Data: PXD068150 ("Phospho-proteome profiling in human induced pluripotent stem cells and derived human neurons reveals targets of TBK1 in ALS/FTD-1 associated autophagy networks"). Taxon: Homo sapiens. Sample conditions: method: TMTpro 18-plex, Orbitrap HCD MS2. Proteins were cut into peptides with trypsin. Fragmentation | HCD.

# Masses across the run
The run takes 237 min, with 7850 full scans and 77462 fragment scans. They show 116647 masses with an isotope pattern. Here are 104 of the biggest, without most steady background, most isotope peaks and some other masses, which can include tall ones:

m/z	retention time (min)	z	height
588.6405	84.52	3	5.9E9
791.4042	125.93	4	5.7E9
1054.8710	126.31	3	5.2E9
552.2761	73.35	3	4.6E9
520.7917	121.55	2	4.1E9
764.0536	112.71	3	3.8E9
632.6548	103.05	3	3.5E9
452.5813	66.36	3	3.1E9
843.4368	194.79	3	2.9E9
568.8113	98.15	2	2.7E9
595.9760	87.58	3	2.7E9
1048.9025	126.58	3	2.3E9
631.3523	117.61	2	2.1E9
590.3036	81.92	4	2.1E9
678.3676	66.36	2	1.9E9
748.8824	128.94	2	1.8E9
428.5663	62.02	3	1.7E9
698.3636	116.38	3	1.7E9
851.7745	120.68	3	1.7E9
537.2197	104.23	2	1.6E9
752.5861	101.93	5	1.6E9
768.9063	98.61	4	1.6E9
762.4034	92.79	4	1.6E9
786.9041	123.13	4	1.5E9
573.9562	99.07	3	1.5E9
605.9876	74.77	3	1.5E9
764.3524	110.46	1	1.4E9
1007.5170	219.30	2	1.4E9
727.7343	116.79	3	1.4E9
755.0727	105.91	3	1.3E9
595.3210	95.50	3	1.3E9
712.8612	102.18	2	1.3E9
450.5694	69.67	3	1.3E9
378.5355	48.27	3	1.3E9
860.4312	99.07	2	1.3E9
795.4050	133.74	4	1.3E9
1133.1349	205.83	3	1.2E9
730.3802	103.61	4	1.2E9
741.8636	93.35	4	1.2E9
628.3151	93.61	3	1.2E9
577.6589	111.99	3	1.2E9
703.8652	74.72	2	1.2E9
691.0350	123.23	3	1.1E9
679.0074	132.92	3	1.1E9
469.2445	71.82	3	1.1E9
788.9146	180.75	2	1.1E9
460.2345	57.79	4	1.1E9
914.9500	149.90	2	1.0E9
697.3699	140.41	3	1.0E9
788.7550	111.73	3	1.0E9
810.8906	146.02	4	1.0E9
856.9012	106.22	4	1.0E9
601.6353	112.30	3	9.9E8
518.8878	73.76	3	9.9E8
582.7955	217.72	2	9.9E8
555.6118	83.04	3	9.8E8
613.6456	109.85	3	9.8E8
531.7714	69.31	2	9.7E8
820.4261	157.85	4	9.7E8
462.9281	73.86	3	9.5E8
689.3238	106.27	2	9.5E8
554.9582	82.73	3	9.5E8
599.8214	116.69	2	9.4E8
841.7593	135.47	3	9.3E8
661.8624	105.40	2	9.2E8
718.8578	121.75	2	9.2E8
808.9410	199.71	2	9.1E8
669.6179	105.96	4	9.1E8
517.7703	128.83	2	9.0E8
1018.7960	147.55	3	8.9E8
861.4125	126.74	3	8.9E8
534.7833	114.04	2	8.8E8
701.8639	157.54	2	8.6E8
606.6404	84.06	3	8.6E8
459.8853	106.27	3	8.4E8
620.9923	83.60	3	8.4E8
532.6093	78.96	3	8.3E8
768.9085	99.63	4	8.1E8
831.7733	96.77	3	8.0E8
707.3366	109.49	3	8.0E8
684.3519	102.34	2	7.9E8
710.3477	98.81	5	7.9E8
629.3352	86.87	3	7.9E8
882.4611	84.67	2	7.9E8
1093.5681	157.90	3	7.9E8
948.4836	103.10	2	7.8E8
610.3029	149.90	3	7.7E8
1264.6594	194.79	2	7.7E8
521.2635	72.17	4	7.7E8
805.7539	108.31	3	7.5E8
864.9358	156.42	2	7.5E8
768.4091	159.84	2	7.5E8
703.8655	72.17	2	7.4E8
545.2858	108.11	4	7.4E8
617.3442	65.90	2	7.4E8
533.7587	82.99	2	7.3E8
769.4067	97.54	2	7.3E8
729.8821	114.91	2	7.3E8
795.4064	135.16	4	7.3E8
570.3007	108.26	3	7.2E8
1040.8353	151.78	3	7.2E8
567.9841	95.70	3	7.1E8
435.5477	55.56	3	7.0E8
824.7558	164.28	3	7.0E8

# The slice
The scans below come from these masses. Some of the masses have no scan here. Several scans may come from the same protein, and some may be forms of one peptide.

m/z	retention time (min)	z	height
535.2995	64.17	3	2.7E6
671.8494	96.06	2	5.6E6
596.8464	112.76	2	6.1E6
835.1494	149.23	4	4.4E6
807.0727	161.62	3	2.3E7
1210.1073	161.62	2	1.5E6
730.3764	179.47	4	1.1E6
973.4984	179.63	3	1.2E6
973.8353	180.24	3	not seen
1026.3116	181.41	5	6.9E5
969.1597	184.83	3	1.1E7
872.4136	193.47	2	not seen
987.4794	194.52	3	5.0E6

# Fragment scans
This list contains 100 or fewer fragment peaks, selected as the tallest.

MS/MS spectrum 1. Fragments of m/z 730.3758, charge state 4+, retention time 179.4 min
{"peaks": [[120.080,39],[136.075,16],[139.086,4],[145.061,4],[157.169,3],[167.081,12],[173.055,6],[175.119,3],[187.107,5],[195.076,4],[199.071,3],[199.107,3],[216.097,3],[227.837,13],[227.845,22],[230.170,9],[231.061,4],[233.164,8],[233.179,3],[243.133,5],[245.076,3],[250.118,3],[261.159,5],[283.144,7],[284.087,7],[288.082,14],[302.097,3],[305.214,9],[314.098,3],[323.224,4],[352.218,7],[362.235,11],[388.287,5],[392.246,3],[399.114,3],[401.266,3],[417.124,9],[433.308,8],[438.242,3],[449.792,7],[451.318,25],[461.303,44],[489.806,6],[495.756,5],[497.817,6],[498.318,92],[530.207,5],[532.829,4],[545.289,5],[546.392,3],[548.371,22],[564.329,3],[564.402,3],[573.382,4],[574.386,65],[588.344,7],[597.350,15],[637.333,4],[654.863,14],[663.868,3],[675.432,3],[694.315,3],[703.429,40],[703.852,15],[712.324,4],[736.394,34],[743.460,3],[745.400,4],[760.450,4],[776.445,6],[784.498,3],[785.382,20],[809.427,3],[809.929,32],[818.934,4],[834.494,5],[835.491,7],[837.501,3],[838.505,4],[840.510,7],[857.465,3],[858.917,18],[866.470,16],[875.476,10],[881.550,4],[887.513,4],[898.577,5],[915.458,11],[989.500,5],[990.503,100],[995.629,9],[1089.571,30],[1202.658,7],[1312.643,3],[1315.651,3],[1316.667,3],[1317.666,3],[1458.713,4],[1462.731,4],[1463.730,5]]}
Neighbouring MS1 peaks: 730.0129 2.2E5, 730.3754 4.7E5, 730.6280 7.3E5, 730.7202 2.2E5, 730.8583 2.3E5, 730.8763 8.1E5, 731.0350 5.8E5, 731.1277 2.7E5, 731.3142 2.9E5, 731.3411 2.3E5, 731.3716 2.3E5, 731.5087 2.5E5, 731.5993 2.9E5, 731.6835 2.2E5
Matched peaks: 451.318 [y1 +K[TMTpro]]; 548.371 [y2 +P]; 401.266 [y4²⁺ +PR]; 898.577 [y5 +P]; 449.792 [y5²⁺]; 995.629 [y6 +P]; 498.318 [y6²⁺]; 703.852 [y9²⁺ +DES[Phospho]]; 785.382 [y10²⁺ +Y]; 858.917 [y11²⁺ +F]; 915.458 [y12²⁺ +L]; 362.235 [b1 +[TMTpro]-G]; 461.303 [b2 +V]; 574.386 [b3 +L]; 703.429 [b4 +E]; 760.450 [b5 +G]; 875.476 [b6 +D]; 990.503 [b7 +D]; 1089.571 [b8 +V]; 1202.658 [b9 +L]; 784.498 [y4-NH3]; 881.550 [y5-NH3]; 489.806 [y6-NH3²⁺]; 532.829 [y7-H3PO4²⁺]; 597.350 [y8-H3PO4²⁺]; 637.333 [y8-H2O²⁺]; 654.863 [y9-H3PO4²⁺]; 736.394 [y10-H3PO4²⁺]; 809.929 [y11-H3PO4²⁺]; 866.470 [y12-H3PO4²⁺]; 857.465 [b6-H2O]; 433.308 [a2]; 546.392 [a3]; 675.432 [a4]; 145.061 [int(GD-CO)]; 173.055 [int(GD)]; 231.061 [int(DD)]; 233.164 [int(LF-CO)]; 243.133 [int(LE)]; 245.076 [int(DE)]; 261.159 [int(LF)]; 284.087 [int(EGD-H2O)]; 288.082 [int(GDD)]; 302.097 [int(EGD)]; 417.124 [int(EGDD)]; 120.080 [F immonium]; 136.075 [Y immonium]; 305.214 [cleaved tag]
Best candidate: [TMTpro]-GVLEGDDVLFYDES[Phospho]PPPRPK[TMTpro] [0.99]

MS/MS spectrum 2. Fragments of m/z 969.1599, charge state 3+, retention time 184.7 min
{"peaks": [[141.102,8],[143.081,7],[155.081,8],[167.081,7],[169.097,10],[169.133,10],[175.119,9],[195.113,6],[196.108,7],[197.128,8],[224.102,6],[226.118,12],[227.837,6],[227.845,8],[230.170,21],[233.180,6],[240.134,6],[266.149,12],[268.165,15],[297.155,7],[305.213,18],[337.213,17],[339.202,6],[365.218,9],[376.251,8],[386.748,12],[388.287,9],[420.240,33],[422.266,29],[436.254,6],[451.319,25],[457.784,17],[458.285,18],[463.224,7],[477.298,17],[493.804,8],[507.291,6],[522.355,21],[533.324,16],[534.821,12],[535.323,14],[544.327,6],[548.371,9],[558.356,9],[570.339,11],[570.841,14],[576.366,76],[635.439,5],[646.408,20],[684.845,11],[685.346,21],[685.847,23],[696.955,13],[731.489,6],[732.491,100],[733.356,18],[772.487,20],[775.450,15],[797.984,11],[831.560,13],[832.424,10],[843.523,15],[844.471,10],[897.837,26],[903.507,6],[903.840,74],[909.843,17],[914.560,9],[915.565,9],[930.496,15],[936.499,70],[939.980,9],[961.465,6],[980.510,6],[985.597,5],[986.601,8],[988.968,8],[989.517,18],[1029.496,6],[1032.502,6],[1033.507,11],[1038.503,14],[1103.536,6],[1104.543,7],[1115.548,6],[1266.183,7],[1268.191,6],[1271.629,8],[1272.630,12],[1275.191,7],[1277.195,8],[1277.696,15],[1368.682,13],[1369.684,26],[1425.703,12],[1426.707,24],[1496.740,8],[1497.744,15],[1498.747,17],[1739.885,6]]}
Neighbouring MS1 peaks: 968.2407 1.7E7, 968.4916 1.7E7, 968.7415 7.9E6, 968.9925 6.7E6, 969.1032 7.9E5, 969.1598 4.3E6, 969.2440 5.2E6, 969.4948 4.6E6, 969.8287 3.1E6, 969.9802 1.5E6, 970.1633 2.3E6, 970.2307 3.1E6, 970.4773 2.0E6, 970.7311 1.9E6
Matched peaks: 451.319 [y1 +K[TMTpro]]; 522.355 [y2 +A]; 635.439 [y3 +L]; 732.491 [y4 +P]; 831.560 [y5 +V]; 696.955 [y7²⁺ +EK[TMTpro]]; 797.984 [y9²⁺ +SD]; 420.240 [b1 +[TMTpro]-D]; 533.324 [b2 +L]; 646.408 [b3 +L]; 775.450 [b4 +E]; 844.471 [b5-H3PO4]; 988.968 [b12-H3PO4²⁺]; 1038.503 [b13-H3PO4²⁺]; 936.499 [precursor-H3PO4³⁺]; 305.213 [cleaved tag]
Best candidate: [TMTpro]-DLLES[Phospho]SS[Phospho]DSDEK[TMTpro]VPLAK[TMTpro] [0.35]; else [TMTpro]-DLLES[Phospho]S[Phospho]SDSDEK[TMTpro]VPLAK[TMTpro] [0.35]; else [TMTpro]-DLLESS[Phospho]S[Phospho]DSDEK[TMTpro]VPLAK[TMTpro] [0.20]
Positional isomers that this scan does not fully resolve.

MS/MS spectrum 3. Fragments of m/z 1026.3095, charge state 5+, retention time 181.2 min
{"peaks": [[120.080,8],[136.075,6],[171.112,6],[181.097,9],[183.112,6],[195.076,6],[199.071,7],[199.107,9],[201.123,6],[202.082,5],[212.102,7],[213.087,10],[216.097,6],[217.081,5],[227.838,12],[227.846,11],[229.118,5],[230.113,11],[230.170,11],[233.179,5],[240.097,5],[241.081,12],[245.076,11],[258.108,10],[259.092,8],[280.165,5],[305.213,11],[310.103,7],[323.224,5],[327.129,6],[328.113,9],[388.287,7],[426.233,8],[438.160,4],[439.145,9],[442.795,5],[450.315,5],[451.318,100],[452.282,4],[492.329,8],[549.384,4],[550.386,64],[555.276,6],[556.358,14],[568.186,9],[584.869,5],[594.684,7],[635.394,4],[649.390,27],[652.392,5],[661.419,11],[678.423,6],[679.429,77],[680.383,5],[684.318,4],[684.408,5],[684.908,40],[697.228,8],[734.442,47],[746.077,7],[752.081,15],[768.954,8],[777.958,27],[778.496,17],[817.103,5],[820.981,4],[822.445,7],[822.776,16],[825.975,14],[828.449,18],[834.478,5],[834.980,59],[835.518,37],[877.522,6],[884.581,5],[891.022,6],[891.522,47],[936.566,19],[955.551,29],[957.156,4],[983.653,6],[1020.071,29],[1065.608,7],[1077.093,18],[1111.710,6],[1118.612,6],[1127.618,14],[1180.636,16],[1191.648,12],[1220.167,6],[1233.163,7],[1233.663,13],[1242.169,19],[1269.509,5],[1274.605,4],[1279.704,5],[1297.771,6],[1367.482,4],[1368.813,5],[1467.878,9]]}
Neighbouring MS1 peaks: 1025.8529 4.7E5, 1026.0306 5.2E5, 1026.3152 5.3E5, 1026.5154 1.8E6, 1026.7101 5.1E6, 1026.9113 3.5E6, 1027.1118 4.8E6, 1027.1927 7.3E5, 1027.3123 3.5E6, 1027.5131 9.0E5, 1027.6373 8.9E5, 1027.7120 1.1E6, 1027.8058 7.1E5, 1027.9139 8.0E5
Matched peaks: none
Best candidate: unknown

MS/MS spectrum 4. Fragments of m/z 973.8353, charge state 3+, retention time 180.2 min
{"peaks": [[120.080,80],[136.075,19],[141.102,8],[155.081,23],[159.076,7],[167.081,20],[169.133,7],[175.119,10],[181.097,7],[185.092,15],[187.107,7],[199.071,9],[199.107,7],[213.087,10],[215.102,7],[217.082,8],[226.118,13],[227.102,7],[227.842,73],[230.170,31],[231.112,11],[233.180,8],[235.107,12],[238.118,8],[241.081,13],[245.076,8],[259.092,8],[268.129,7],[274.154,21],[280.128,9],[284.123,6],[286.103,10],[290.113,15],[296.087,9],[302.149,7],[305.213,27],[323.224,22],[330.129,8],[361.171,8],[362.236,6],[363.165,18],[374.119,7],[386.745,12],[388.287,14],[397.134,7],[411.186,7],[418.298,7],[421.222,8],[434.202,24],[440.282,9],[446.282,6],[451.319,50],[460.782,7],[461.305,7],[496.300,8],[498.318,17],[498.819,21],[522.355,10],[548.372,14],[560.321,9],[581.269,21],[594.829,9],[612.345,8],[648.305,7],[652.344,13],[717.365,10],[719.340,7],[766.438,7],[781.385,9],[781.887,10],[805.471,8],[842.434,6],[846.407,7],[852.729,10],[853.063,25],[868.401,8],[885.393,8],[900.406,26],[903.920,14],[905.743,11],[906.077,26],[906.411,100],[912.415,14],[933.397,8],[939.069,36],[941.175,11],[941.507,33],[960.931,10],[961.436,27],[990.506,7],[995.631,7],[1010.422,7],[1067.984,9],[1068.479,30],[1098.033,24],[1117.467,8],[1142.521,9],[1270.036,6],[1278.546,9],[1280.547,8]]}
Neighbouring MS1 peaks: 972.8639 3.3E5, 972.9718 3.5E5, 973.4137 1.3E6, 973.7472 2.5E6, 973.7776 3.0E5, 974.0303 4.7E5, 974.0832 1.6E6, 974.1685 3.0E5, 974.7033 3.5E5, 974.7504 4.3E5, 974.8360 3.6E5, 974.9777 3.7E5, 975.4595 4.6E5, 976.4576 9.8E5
Matched peaks: 451.319 [y1 +K[TMTpro]]; 548.372 [y2 +P]; 995.631 [y6]; 498.318 [y6²⁺]; 362.236 [b1 +[TMTpro]-G]; 461.305 [b2 +V]; 990.506 [b7]; 120.080 [F immonium]; 136.075 [Y immonium]; 305.213 [cleaved tag]; 498.819 [y6²⁺ isotope]
Best candidate: [TMTpro]-GVLEGDDVLFYDES[Phospho]PPPRPK[TMTpro] at M+1 [0.30]; else [TMTpro]-GVLEGDDVLFY[Phospho]DESPPPRPK[TMTpro] at M+1 [0.15]
Positional isomers that this scan does not fully resolve.

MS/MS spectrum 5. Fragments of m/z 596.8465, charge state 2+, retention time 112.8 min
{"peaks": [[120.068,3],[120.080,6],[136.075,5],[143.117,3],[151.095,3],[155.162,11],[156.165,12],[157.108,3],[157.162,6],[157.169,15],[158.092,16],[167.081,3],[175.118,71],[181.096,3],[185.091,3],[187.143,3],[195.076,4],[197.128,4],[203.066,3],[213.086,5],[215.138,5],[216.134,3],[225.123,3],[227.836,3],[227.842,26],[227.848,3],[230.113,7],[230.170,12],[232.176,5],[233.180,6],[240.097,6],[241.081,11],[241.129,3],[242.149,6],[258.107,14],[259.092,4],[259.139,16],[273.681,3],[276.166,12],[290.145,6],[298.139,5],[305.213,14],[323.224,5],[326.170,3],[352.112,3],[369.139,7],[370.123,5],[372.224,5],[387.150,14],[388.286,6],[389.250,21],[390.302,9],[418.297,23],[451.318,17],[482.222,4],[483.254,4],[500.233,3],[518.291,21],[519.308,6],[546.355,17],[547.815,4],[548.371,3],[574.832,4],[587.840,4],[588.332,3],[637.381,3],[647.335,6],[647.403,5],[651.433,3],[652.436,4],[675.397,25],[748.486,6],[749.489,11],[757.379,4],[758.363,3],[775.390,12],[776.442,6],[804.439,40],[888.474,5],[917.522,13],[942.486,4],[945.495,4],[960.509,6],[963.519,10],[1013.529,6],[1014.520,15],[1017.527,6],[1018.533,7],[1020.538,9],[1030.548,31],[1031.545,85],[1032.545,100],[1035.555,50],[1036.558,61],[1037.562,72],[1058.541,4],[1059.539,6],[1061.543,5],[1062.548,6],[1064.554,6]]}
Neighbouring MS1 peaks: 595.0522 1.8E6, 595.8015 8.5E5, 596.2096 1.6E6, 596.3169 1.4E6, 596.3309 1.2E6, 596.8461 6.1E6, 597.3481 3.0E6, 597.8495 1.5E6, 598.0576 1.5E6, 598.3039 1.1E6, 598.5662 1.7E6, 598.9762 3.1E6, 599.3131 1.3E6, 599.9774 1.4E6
Matched peaks: 175.118 [y1 +R]; 276.166 [y2 +T]; 389.250 [y3 +L]; 518.291 [y4 +E]; 647.335 [y5 +E]; 775.390 [y6 +Q]; 418.297 [b1 +[TMTpro]-I]; 546.355 [b2 +Q]; 675.397 [b3 +E]; 804.439 [b4 +E]; 917.522 [b5 +L]; 157.108 [y1-H2O]; 158.092 [y1-NH3]; 259.139 [y2-NH3]; 372.224 [y3-NH3]; 757.379 [y6-H2O]; 758.363 [y6-NH3]; 390.302 [a1]; 647.403 [a3]; 776.442 [a4]; 587.840 [precursor-H2O²⁺]; 588.332 [precursor-NH3²⁺]; 369.139 [int(QEE-H2O)]; 387.150 [int(QEE)]; 500.233 [int(QEEL)]; 305.213 [cleaved tag]
Best candidate: [TMTpro]-IQEELTR [0.50]; else [TMTpro]-LQEELTR [0.50]
Leucine and isoleucine cannot be told apart here.

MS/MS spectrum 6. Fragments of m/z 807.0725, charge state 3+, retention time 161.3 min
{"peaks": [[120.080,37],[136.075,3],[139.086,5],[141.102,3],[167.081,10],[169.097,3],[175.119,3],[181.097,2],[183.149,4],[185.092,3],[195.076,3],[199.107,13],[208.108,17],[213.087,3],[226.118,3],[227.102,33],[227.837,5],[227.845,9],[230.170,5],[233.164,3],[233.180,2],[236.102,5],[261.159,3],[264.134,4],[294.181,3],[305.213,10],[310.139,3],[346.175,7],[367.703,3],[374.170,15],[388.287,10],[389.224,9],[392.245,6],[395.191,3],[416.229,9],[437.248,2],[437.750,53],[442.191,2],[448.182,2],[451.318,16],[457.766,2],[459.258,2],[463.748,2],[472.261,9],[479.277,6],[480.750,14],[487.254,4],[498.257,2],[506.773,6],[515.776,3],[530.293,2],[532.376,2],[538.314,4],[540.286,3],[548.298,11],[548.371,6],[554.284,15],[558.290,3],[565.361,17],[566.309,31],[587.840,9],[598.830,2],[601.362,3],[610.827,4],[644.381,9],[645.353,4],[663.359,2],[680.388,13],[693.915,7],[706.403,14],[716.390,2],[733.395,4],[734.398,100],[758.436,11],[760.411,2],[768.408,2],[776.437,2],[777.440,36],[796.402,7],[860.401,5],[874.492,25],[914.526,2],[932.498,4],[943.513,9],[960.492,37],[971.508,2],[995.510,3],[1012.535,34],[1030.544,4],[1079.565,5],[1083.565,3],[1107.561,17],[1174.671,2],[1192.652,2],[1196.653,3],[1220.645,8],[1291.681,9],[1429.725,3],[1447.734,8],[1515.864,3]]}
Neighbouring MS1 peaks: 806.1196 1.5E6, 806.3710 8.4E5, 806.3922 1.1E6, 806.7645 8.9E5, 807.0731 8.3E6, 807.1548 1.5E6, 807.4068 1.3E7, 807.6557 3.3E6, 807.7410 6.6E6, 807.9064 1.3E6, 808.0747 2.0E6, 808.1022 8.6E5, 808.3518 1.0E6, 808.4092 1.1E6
Matched peaks: 451.318 [y1 +K[TMTpro]]; 565.361 [y2 +N]; 680.388 [y3 +D]; 777.440 [y4 +P]; 389.224 [y4²⁺]; 874.492 [y5 +P]; 437.750 [y5²⁺]; 392.245 [b1 +[TMTpro]-S]; 479.277 [b2 +S]; 566.309 [b3 +S]; 663.359 [b4 +P]; 734.398 [b5 +A]; 960.492 [b7 +PE]; 1107.561 [b8 +F]; 1220.645 [b9 +L]; 1291.681 [b10 +A]; 760.411 [y4-NH3]; 943.513 [y6-H3PO4]; 472.261 [y6-H3PO4²⁺]; 1030.544 [y7-H3PO4]; 515.776 [y7-H3PO4²⁺]; 548.298 [b3-H2O]; 645.353 [b4-H2O]; 716.390 [b5-H2O]; 1447.734 [b12-H3PO4]; 538.314 [a3]; 706.403 [a5]; 932.498 [a7]; 1079.565 [a8]; 1192.652 [a9]; 141.102 [int(PA-CO)]; 167.081 [int(SP-H2O)]; 169.097 [int(PA)]; 185.092 [int(SP)]; 199.107 [int(PE-CO)]; 213.087 [int(PD)]; 227.102 [int(PE)]; 233.164 [int(FL-CO)]; 261.159 [int(FL)]; 310.139 [int(PPD)]; 374.170 [int(PEF)]; 395.191 [int(PAPE)]; 487.254 [int(PEFL)]; 558.290 [int(PEFLA)]; 120.080 [F immonium]; 305.213 [cleaved tag]
Best candidate: [TMTpro]-SSSPAPEFLASS[Phospho]PPDNK[TMTpro] [0.98]

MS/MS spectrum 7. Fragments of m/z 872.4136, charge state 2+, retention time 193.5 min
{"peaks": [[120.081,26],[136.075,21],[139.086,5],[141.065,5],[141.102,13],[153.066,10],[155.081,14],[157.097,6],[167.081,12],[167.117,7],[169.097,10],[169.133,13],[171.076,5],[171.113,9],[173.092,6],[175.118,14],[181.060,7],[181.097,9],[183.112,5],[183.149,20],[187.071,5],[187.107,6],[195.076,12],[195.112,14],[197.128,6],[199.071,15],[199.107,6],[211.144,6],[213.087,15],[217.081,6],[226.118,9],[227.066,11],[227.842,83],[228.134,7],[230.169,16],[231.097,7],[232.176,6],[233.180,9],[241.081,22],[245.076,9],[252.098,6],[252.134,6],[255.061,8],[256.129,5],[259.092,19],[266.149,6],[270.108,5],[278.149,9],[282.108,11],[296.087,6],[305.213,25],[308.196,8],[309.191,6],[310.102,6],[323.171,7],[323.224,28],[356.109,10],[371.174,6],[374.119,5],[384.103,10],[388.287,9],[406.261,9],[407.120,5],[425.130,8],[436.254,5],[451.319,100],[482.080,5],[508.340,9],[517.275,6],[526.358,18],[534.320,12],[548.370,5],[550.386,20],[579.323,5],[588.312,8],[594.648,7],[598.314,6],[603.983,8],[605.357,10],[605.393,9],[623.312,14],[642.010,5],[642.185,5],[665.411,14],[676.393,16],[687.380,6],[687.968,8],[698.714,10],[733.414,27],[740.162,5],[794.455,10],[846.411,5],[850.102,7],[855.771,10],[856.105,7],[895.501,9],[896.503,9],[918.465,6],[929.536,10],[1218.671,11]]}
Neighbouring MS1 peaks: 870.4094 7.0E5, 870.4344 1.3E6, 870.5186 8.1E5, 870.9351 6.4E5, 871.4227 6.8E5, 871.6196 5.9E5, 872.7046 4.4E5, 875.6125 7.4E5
Matched peaks: none
Best candidate: unassigned

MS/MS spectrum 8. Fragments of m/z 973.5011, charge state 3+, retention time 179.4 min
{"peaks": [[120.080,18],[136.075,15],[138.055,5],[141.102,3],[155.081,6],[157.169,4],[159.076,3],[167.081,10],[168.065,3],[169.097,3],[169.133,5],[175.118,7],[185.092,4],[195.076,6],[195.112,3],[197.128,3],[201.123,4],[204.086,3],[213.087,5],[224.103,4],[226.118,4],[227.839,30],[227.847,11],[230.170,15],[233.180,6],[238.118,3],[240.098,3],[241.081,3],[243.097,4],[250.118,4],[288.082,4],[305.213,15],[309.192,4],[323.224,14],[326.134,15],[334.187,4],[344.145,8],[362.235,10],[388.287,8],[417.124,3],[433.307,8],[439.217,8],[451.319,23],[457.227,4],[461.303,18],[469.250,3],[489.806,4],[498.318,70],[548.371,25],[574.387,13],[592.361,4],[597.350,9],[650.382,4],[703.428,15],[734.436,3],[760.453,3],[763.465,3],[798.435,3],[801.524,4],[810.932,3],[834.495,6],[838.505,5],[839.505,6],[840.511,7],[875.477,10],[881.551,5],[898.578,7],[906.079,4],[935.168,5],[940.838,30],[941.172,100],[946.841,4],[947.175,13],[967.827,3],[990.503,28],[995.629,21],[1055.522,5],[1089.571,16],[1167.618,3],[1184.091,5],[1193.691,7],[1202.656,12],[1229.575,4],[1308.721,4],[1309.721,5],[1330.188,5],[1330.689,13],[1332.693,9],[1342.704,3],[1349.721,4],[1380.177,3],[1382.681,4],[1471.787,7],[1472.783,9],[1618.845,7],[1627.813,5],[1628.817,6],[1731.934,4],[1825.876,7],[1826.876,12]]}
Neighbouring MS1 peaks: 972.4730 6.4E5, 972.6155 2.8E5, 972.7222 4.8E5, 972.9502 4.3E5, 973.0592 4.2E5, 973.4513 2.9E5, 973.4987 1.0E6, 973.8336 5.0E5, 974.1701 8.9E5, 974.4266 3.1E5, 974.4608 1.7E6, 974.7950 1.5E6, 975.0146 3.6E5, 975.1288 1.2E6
The same neutral mass as scan 1, in a different charge state and at about the same time. The peaks in common include scan 1's b7, b8, b9, y1, y2, y5, y6 and y6²⁺.
Matched peaks: 451.319 [y1 +K[TMTpro]]; 548.371 [y2 +P]; 801.524 [y4 +PR]; 898.578 [y5 +P]; 995.629 [y6 +P]; 498.318 [y6²⁺]; 362.235 [b1 +[TMTpro]-G]; 461.303 [b2 +V]; 574.387 [b3 +L]; 703.428 [b4 +E]; 760.453 [b5 +G]; 875.477 [b6 +D]; 990.503 [b7 +D]; 1089.571 [b8 +V]; 1202.656 [b9 +L]; 1349.721 [b10 +F]; 1627.813 [b12 +YD]; 881.551 [y5-NH3]; 489.806 [y6-NH3²⁺]; 1193.691 [y8-H3PO4]; 597.350 [y8-H3PO4²⁺]; 1308.721 [y9-H3PO4]; 1471.787 [y10-H3PO4]; 1618.845 [y11-H3PO4]; 1731.934 [y12-H3PO4]; 1825.876 [b14-H3PO4]; 433.307 [a2]; 940.838 [precursor-H3PO4³⁺]; 967.827 [precursor-NH3³⁺]; 195.112 [int(PP)]; 288.082 [int(GDD)]; 417.124 [int(EGDD)]; 120.080 [F immonium]; 136.075 [Y immonium]; 305.213 [cleaved tag]; 941.172 [precursor-H3PO4³⁺ isotope]; 1309.721 [y9-H3PO4 isotope]; 1472.783 [y10-H3PO4 isotope]; 1628.817 [b12 isotope]; 1826.876 [b14-H3PO4 isotope]
Best candidate: [TMTpro]-GVLEGDDVLFYDES[Phospho]PPPRPK[TMTpro] [0.99]

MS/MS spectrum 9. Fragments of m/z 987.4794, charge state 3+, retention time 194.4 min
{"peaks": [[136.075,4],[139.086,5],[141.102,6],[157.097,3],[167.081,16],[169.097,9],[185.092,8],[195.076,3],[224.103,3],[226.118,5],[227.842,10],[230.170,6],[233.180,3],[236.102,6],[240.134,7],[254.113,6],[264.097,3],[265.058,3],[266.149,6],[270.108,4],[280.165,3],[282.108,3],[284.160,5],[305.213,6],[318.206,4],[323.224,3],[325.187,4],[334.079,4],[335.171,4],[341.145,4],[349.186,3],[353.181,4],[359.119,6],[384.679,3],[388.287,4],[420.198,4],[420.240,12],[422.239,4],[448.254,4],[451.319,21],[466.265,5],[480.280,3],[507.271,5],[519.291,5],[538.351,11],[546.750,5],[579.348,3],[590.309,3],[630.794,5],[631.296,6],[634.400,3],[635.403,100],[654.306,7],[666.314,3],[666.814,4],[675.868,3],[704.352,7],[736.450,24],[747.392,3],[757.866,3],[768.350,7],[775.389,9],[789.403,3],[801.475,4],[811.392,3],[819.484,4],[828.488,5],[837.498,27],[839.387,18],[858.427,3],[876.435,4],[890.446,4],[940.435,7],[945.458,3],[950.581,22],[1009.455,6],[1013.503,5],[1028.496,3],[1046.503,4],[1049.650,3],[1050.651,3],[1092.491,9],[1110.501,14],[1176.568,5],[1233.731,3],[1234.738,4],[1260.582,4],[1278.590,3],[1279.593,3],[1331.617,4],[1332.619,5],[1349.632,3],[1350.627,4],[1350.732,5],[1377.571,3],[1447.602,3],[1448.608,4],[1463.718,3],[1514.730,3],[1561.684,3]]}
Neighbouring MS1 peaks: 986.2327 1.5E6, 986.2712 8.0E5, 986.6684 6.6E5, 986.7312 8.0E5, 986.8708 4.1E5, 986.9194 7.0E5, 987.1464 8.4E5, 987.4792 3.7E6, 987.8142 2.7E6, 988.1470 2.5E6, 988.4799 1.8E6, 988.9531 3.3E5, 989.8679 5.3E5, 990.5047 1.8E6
Matched peaks: 451.319 [y1 +K[TMTpro]]; 538.351 [y2 +S]; 635.403 [y3 +P]; 318.206 [y3²⁺]; 736.450 [y4 +T]; 837.498 [y5 +T]; 950.581 [y6 +L]; 1049.650 [y7 +V]; 1233.731 [y9 +PS]; 420.240 [b1 +[TMTpro]-D]; 507.271 [b2 +S]; 654.306 [b3 +M[Oxidation]]; 768.350 [b4 +N]; 839.387 [b5 +A]; 940.435 [b6 +T]; 1447.602 [b11]; 819.484 [y5-H2O]; 590.309 [b3-CH4SO]; 704.352 [b4-CH4SO]; 775.389 [b5-CH4SO]; 876.435 [b6-CH4SO]; 1009.455 [b7-H3PO4]; 1110.501 [b8-H3PO4]; 1278.590 [b10-H3PO4]; 1349.632 [b11-H3PO4]; 811.392 [a5]; 141.102 [int(PA-CO)]; 157.097 [int(PS-CO)]; 167.081 [int(PS-H2O)]; 169.097 [int(PA)]; 185.092 [int(PS)]; 240.134 [int(PAA)]; 265.058 [int(S[Phospho]P)]; 266.149 [int(PSV-H2O)]; 284.160 [int(PSV)]; 305.213 [cleaved tag]; 1050.651 [y7 isotope]; 1234.738 [y9 isotope]; 1279.593 [b10-H3PO4 isotope]; 1350.627 [b11-H3PO4 isotope]; 1448.608 [b11 isotope]
Best candidate: [TMTpro]-DSM[Oxidation]NATS[Phospho]TPAALS[Phospho]PSVLTTPSK[TMTpro] [0.60]; else [TMTpro]-DSM[Oxidation]NATST[Phospho]PAALS[Phospho]PSVLTTPSK[TMTpro] [0.35]
Positional isomers that this scan does not fully resolve.

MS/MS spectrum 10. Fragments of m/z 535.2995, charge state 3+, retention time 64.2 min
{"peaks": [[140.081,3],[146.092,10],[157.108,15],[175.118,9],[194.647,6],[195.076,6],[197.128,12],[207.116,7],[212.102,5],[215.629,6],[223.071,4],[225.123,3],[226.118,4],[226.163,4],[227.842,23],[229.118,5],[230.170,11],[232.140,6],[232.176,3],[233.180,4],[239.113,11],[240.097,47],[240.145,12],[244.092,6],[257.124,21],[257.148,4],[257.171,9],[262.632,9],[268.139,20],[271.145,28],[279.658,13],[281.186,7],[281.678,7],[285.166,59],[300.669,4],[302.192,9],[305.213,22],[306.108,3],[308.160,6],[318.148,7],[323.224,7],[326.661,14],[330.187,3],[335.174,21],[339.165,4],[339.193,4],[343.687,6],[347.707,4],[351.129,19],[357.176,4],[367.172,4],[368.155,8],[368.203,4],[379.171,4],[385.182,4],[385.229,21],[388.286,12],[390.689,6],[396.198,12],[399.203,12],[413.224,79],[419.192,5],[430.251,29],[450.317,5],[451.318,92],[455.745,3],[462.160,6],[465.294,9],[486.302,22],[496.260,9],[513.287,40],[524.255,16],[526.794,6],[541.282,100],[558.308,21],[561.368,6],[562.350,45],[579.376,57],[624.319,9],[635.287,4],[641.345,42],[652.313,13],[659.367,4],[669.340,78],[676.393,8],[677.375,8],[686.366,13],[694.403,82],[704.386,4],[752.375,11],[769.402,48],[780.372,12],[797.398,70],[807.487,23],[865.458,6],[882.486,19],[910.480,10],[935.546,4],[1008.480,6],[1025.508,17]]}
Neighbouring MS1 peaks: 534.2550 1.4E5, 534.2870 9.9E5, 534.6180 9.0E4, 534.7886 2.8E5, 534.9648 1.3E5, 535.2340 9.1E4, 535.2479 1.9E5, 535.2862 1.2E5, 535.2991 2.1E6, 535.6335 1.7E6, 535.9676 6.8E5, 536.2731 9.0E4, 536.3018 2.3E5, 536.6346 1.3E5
Matched peaks: 451.318 [y1 +K[TMTpro]]; 226.163 [y1²⁺]; 579.376 [y2 +Q]; 694.403 [y3 +D]; 347.707 [y3²⁺]; 807.487 [y4 +L]; 935.546 [y5 +Q]; 285.166 [b2 +RQ]; 413.224 [b3 +Q]; 207.116 [b3²⁺]; 541.282 [b4 +Q]; 271.145 [b4²⁺]; 669.340 [b5 +Q]; 335.174 [b5²⁺]; 797.398 [b6 +Q]; 399.203 [b6²⁺]; 910.480 [b7 +L]; 455.745 [b7²⁺]; 1025.508 [b8 +D]; 561.368 [y2-H2O]; 562.350 [y2-NH3]; 281.678 [y2-NH3²⁺]; 676.393 [y3-H2O]; 677.375 [y3-NH3]; 339.193 [y3-NH3²⁺]; 268.139 [b2-NH3]; 396.198 [b3-NH3]; 524.255 [b4-NH3]; 262.632 [b4-NH3²⁺]; 652.313 [b5-NH3]; 326.661 [b5-NH3²⁺]; 780.372 [b6-NH3]; 390.689 [b6-NH3²⁺]; 1008.480 [b8-NH3]; 257.171 [a2]; 385.229 [a3]; 513.287 [a4]; 641.345 [a5]; 769.402 [a6]; 882.486 [a7]; 229.118 [int(LD)]; 244.092 [int(DQ)]; 257.124 [int(QQ)]; 357.176 [int(QLD)]; 385.182 [int(QQQ)]; 305.213 [cleaved tag]
Best candidate: RQQQQQLDQK[TMTpro] [0.99]

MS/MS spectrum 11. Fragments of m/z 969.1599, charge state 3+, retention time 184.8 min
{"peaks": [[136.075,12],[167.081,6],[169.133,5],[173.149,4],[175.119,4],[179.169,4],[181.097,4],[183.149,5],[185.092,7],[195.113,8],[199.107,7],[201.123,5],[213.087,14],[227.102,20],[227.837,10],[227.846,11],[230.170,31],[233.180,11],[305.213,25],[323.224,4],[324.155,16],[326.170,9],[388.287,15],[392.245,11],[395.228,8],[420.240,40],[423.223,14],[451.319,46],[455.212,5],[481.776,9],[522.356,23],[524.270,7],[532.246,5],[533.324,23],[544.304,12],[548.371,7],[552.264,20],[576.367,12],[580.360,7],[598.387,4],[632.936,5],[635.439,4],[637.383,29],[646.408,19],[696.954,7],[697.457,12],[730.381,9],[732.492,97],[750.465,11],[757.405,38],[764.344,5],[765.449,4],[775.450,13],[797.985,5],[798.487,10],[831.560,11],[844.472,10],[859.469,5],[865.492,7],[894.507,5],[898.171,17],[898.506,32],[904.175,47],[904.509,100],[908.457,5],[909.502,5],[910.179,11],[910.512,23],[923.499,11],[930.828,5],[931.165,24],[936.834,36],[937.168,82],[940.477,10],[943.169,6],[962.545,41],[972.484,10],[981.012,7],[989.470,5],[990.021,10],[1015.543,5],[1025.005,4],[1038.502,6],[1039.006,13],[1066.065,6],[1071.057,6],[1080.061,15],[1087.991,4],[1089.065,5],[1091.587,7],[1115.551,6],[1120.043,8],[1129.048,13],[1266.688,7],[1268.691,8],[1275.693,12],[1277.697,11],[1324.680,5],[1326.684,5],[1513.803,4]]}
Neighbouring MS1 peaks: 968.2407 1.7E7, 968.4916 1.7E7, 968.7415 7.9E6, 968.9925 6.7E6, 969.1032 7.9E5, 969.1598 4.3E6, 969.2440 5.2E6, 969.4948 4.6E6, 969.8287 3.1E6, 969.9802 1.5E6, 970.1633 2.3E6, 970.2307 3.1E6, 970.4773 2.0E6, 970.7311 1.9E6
Matched peaks: 451.319 [y1 +K[TMTpro]]; 522.356 [y2 +A]; 635.439 [y3 +L]; 732.492 [y4 +P]; 831.560 [y5 +V]; 696.954 [y7²⁺ +EK[TMTpro]]; 797.985 [y9²⁺ +SD]; 420.240 [b1 +[TMTpro]-D]; 533.324 [b2 +L]; 646.408 [b3 +L]; 775.450 [b4 +E]; 844.472 [b5-H3PO4]; 1038.502 [b13-H3PO4²⁺]; 392.245 [a1]; 305.213 [cleaved tag]; 697.457 [y7²⁺ isotope]; 1039.006 [b13-H3PO4²⁺ isotope]
Best candidate: [TMTpro]-DLLES[Phospho]S[Phospho]SDSDEK[TMTpro]VPLAK[TMTpro] [0.40]; else [TMTpro]-DLLES[Phospho]SS[Phospho]DSDEK[TMTpro]VPLAK[TMTpro] [0.35]; else [TMTpro]-DLLESS[Phospho]S[Phospho]DSDEK[TMTpro]VPLAK[TMTpro] [0.15]
Positional isomers that this scan does not fully resolve.

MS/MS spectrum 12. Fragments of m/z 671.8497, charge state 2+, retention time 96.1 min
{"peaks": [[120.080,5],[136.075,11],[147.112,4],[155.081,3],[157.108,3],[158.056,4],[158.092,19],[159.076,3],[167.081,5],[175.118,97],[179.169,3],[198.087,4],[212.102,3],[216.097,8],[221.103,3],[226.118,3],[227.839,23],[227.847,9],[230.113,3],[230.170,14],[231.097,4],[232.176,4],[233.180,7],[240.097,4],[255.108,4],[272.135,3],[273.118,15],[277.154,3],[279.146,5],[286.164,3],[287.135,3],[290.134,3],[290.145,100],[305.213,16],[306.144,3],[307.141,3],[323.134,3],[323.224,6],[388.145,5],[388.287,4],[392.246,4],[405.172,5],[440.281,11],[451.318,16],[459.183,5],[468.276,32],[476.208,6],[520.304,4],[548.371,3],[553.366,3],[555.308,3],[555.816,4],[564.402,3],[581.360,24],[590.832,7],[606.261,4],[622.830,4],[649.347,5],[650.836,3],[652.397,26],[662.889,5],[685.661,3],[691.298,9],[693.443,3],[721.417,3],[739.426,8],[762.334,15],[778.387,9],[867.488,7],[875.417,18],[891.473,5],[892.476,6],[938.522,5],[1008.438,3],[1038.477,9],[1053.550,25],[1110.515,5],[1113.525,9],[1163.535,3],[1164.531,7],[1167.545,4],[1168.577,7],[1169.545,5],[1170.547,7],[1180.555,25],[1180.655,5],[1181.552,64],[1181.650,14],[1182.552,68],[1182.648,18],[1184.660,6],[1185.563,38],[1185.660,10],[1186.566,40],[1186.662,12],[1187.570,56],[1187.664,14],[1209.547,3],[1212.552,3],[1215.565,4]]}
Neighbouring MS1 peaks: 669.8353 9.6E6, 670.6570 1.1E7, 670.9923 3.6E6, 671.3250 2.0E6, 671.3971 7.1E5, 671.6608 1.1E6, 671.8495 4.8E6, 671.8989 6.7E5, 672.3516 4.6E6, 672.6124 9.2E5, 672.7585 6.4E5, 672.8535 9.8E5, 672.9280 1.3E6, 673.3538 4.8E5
Matched peaks: 175.118 [y1 +R]; 290.145 [y2 +D]; 405.172 [y3 +D]; 476.208 [y4 +A]; 691.298 [y6 +SQ]; 762.334 [y7 +A]; 875.417 [y8 +I]; 468.276 [b1 +[TMTpro]-Y]; 581.360 [b2 +I]; 652.397 [b3 +A]; 739.426 [b4 +S]; 867.488 [b5 +Q]; 938.522 [b6 +A]; 1053.550 [b7 +D]; 1168.577 [b8 +D]; 157.108 [y1-H2O]; 158.092 [y1-NH3]; 272.135 [y2-H2O]; 273.118 [y2-NH3]; 388.145 [y3-NH3]; 459.183 [y4-NH3]; 721.417 [b4-H2O]; 440.281 [a1]; 553.366 [a2]; 287.135 [int(ASQ)]; 136.075 [Y immonium]; 305.213 [cleaved tag]
Best candidate: [TMTpro]-YIASQADDR [0.99]

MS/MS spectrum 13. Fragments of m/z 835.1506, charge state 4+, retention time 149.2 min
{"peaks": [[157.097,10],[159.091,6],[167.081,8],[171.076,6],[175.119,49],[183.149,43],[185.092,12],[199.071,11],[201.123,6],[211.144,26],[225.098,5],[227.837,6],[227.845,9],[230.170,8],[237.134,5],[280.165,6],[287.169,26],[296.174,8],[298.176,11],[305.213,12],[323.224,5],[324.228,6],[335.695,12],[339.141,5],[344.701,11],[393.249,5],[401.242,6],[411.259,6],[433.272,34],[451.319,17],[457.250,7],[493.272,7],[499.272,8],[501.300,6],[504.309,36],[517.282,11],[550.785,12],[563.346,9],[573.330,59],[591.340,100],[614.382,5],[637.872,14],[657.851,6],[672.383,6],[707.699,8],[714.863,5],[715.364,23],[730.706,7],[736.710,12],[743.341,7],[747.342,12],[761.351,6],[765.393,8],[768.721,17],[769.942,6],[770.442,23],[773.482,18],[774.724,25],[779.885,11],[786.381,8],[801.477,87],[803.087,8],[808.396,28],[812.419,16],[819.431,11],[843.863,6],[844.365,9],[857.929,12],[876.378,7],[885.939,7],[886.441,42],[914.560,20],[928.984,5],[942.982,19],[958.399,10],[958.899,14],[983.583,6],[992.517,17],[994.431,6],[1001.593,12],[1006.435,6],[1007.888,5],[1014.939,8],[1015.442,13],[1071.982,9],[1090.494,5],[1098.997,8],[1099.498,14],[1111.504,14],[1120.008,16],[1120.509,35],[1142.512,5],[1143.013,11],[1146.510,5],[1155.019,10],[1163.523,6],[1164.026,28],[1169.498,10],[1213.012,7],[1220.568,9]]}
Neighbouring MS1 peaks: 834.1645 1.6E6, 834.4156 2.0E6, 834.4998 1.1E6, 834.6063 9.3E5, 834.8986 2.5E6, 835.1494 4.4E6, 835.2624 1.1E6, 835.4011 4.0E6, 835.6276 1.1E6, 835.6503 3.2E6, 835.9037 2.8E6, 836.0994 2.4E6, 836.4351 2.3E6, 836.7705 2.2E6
Matched peaks: 175.119 [y1 +R]; 517.282 [y4 +EGR]; 761.351 [y6 +ED]; 876.378 [y7 +D]; 433.272 [b1 +[TMTpro]-Q]; 504.309 [b2 +A]; 591.340 [b3 +S]; 801.477 [b5 +PL]; 914.560 [b6 +I]; 1001.593 [b7 +S]; 499.272 [y4-H2O]; 743.341 [y6-H2O]; 843.863 [y14-H3PO4²⁺]; 958.399 [y16-H3PO4²⁺]; 1014.939 [y17-H3PO4²⁺]; 1120.008 [y19-H3PO4²⁺]; 1163.523 [y20-H3PO4²⁺]; 573.330 [b3-H2O]; 983.583 [b7-H2O]; 563.346 [a3]; 773.482 [a5]; 280.165 [int(SPL-H2O)]; 298.176 [int(SPL)]; 324.228 [int(PLI)]; 411.259 [int(SPLI)]; 305.213 [cleaved tag]; 844.365 [y14-H3PO4²⁺ isotope]; 958.899 [y16-H3PO4²⁺ isotope]; 1015.442 [y17-H3PO4²⁺ isotope]; 1120.509 [y19-H3PO4²⁺ isotope]
Best candidate: [TMTpro]-QASPLISPLLNDQAC[Carbamidomethyl]PRT[Phospho]DDEDEGRR [0.99]

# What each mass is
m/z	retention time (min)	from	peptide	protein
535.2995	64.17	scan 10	RQQQQQLDQK[TMTpro]	HIRA
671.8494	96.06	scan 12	[TMTpro]-YIASQADDR	HIRA
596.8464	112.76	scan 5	[TMTpro]-IQEELTR (I or L uncertain)	FARP1 (or a close relative)
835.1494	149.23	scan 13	[TMTpro]-QASPLISPLLNDQAC[Carbamidomethyl]PRT[Phospho]DDEDEGRR	FARP1
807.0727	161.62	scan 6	[TMTpro]-SSSPAPEFLASS[Phospho]PPDNK[TMTpro]	FARP1
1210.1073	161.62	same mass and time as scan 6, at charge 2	[TMTpro]-SSSPAPEFLASS[Phospho]PPDNK[TMTpro]	FARP1
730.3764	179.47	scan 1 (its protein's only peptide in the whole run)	[TMTpro]-GVLEGDDVLFYDES[Phospho]PPPRPK[TMTpro]	MCM10 (rests on one peptide)
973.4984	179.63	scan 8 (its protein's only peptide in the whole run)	[TMTpro]-GVLEGDDVLFYDES[Phospho]PPPRPK[TMTpro]	MCM10 (rests on one peptide)
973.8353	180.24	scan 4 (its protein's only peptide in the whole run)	[TMTpro]-GVLEGDDVLFYDES[Phospho]PPPRPK[TMTpro] at M+1 (only a guess)	MCM10, if the peptide is right (rests on one peptide)
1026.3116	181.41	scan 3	no label	-
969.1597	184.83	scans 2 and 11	[TMTpro]-DLLES[Phospho]S[Phospho]SDSDEK[TMTpro]VPLAK[TMTpro] (site uncertain)	HIRA
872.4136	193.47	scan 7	no label	-
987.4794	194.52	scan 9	[TMTpro]-DSM[Oxidation]NATS[Phospho]TPAALS[Phospho]PSVLTTPSK[TMTpro] (site uncertain)	HIRA

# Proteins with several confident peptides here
- Scans 2, 9, 10, 11 and 12: 4 peptides of Protein HIRA (HIRA, P54198). These scans cover residues 188-196, 407-416, 537-558 and 606-622 of its 1017 residues.
- Scans 5, 6 and 13: 3 peptides of FERM, ARHGEF and pleckstrin domain-containing protein 1 (FARP1, Q9Y4F1). These scans cover residues 127-133, 508-533 and 861-877 of its 1045 residues. 1 of the peptides could also come from a close relative.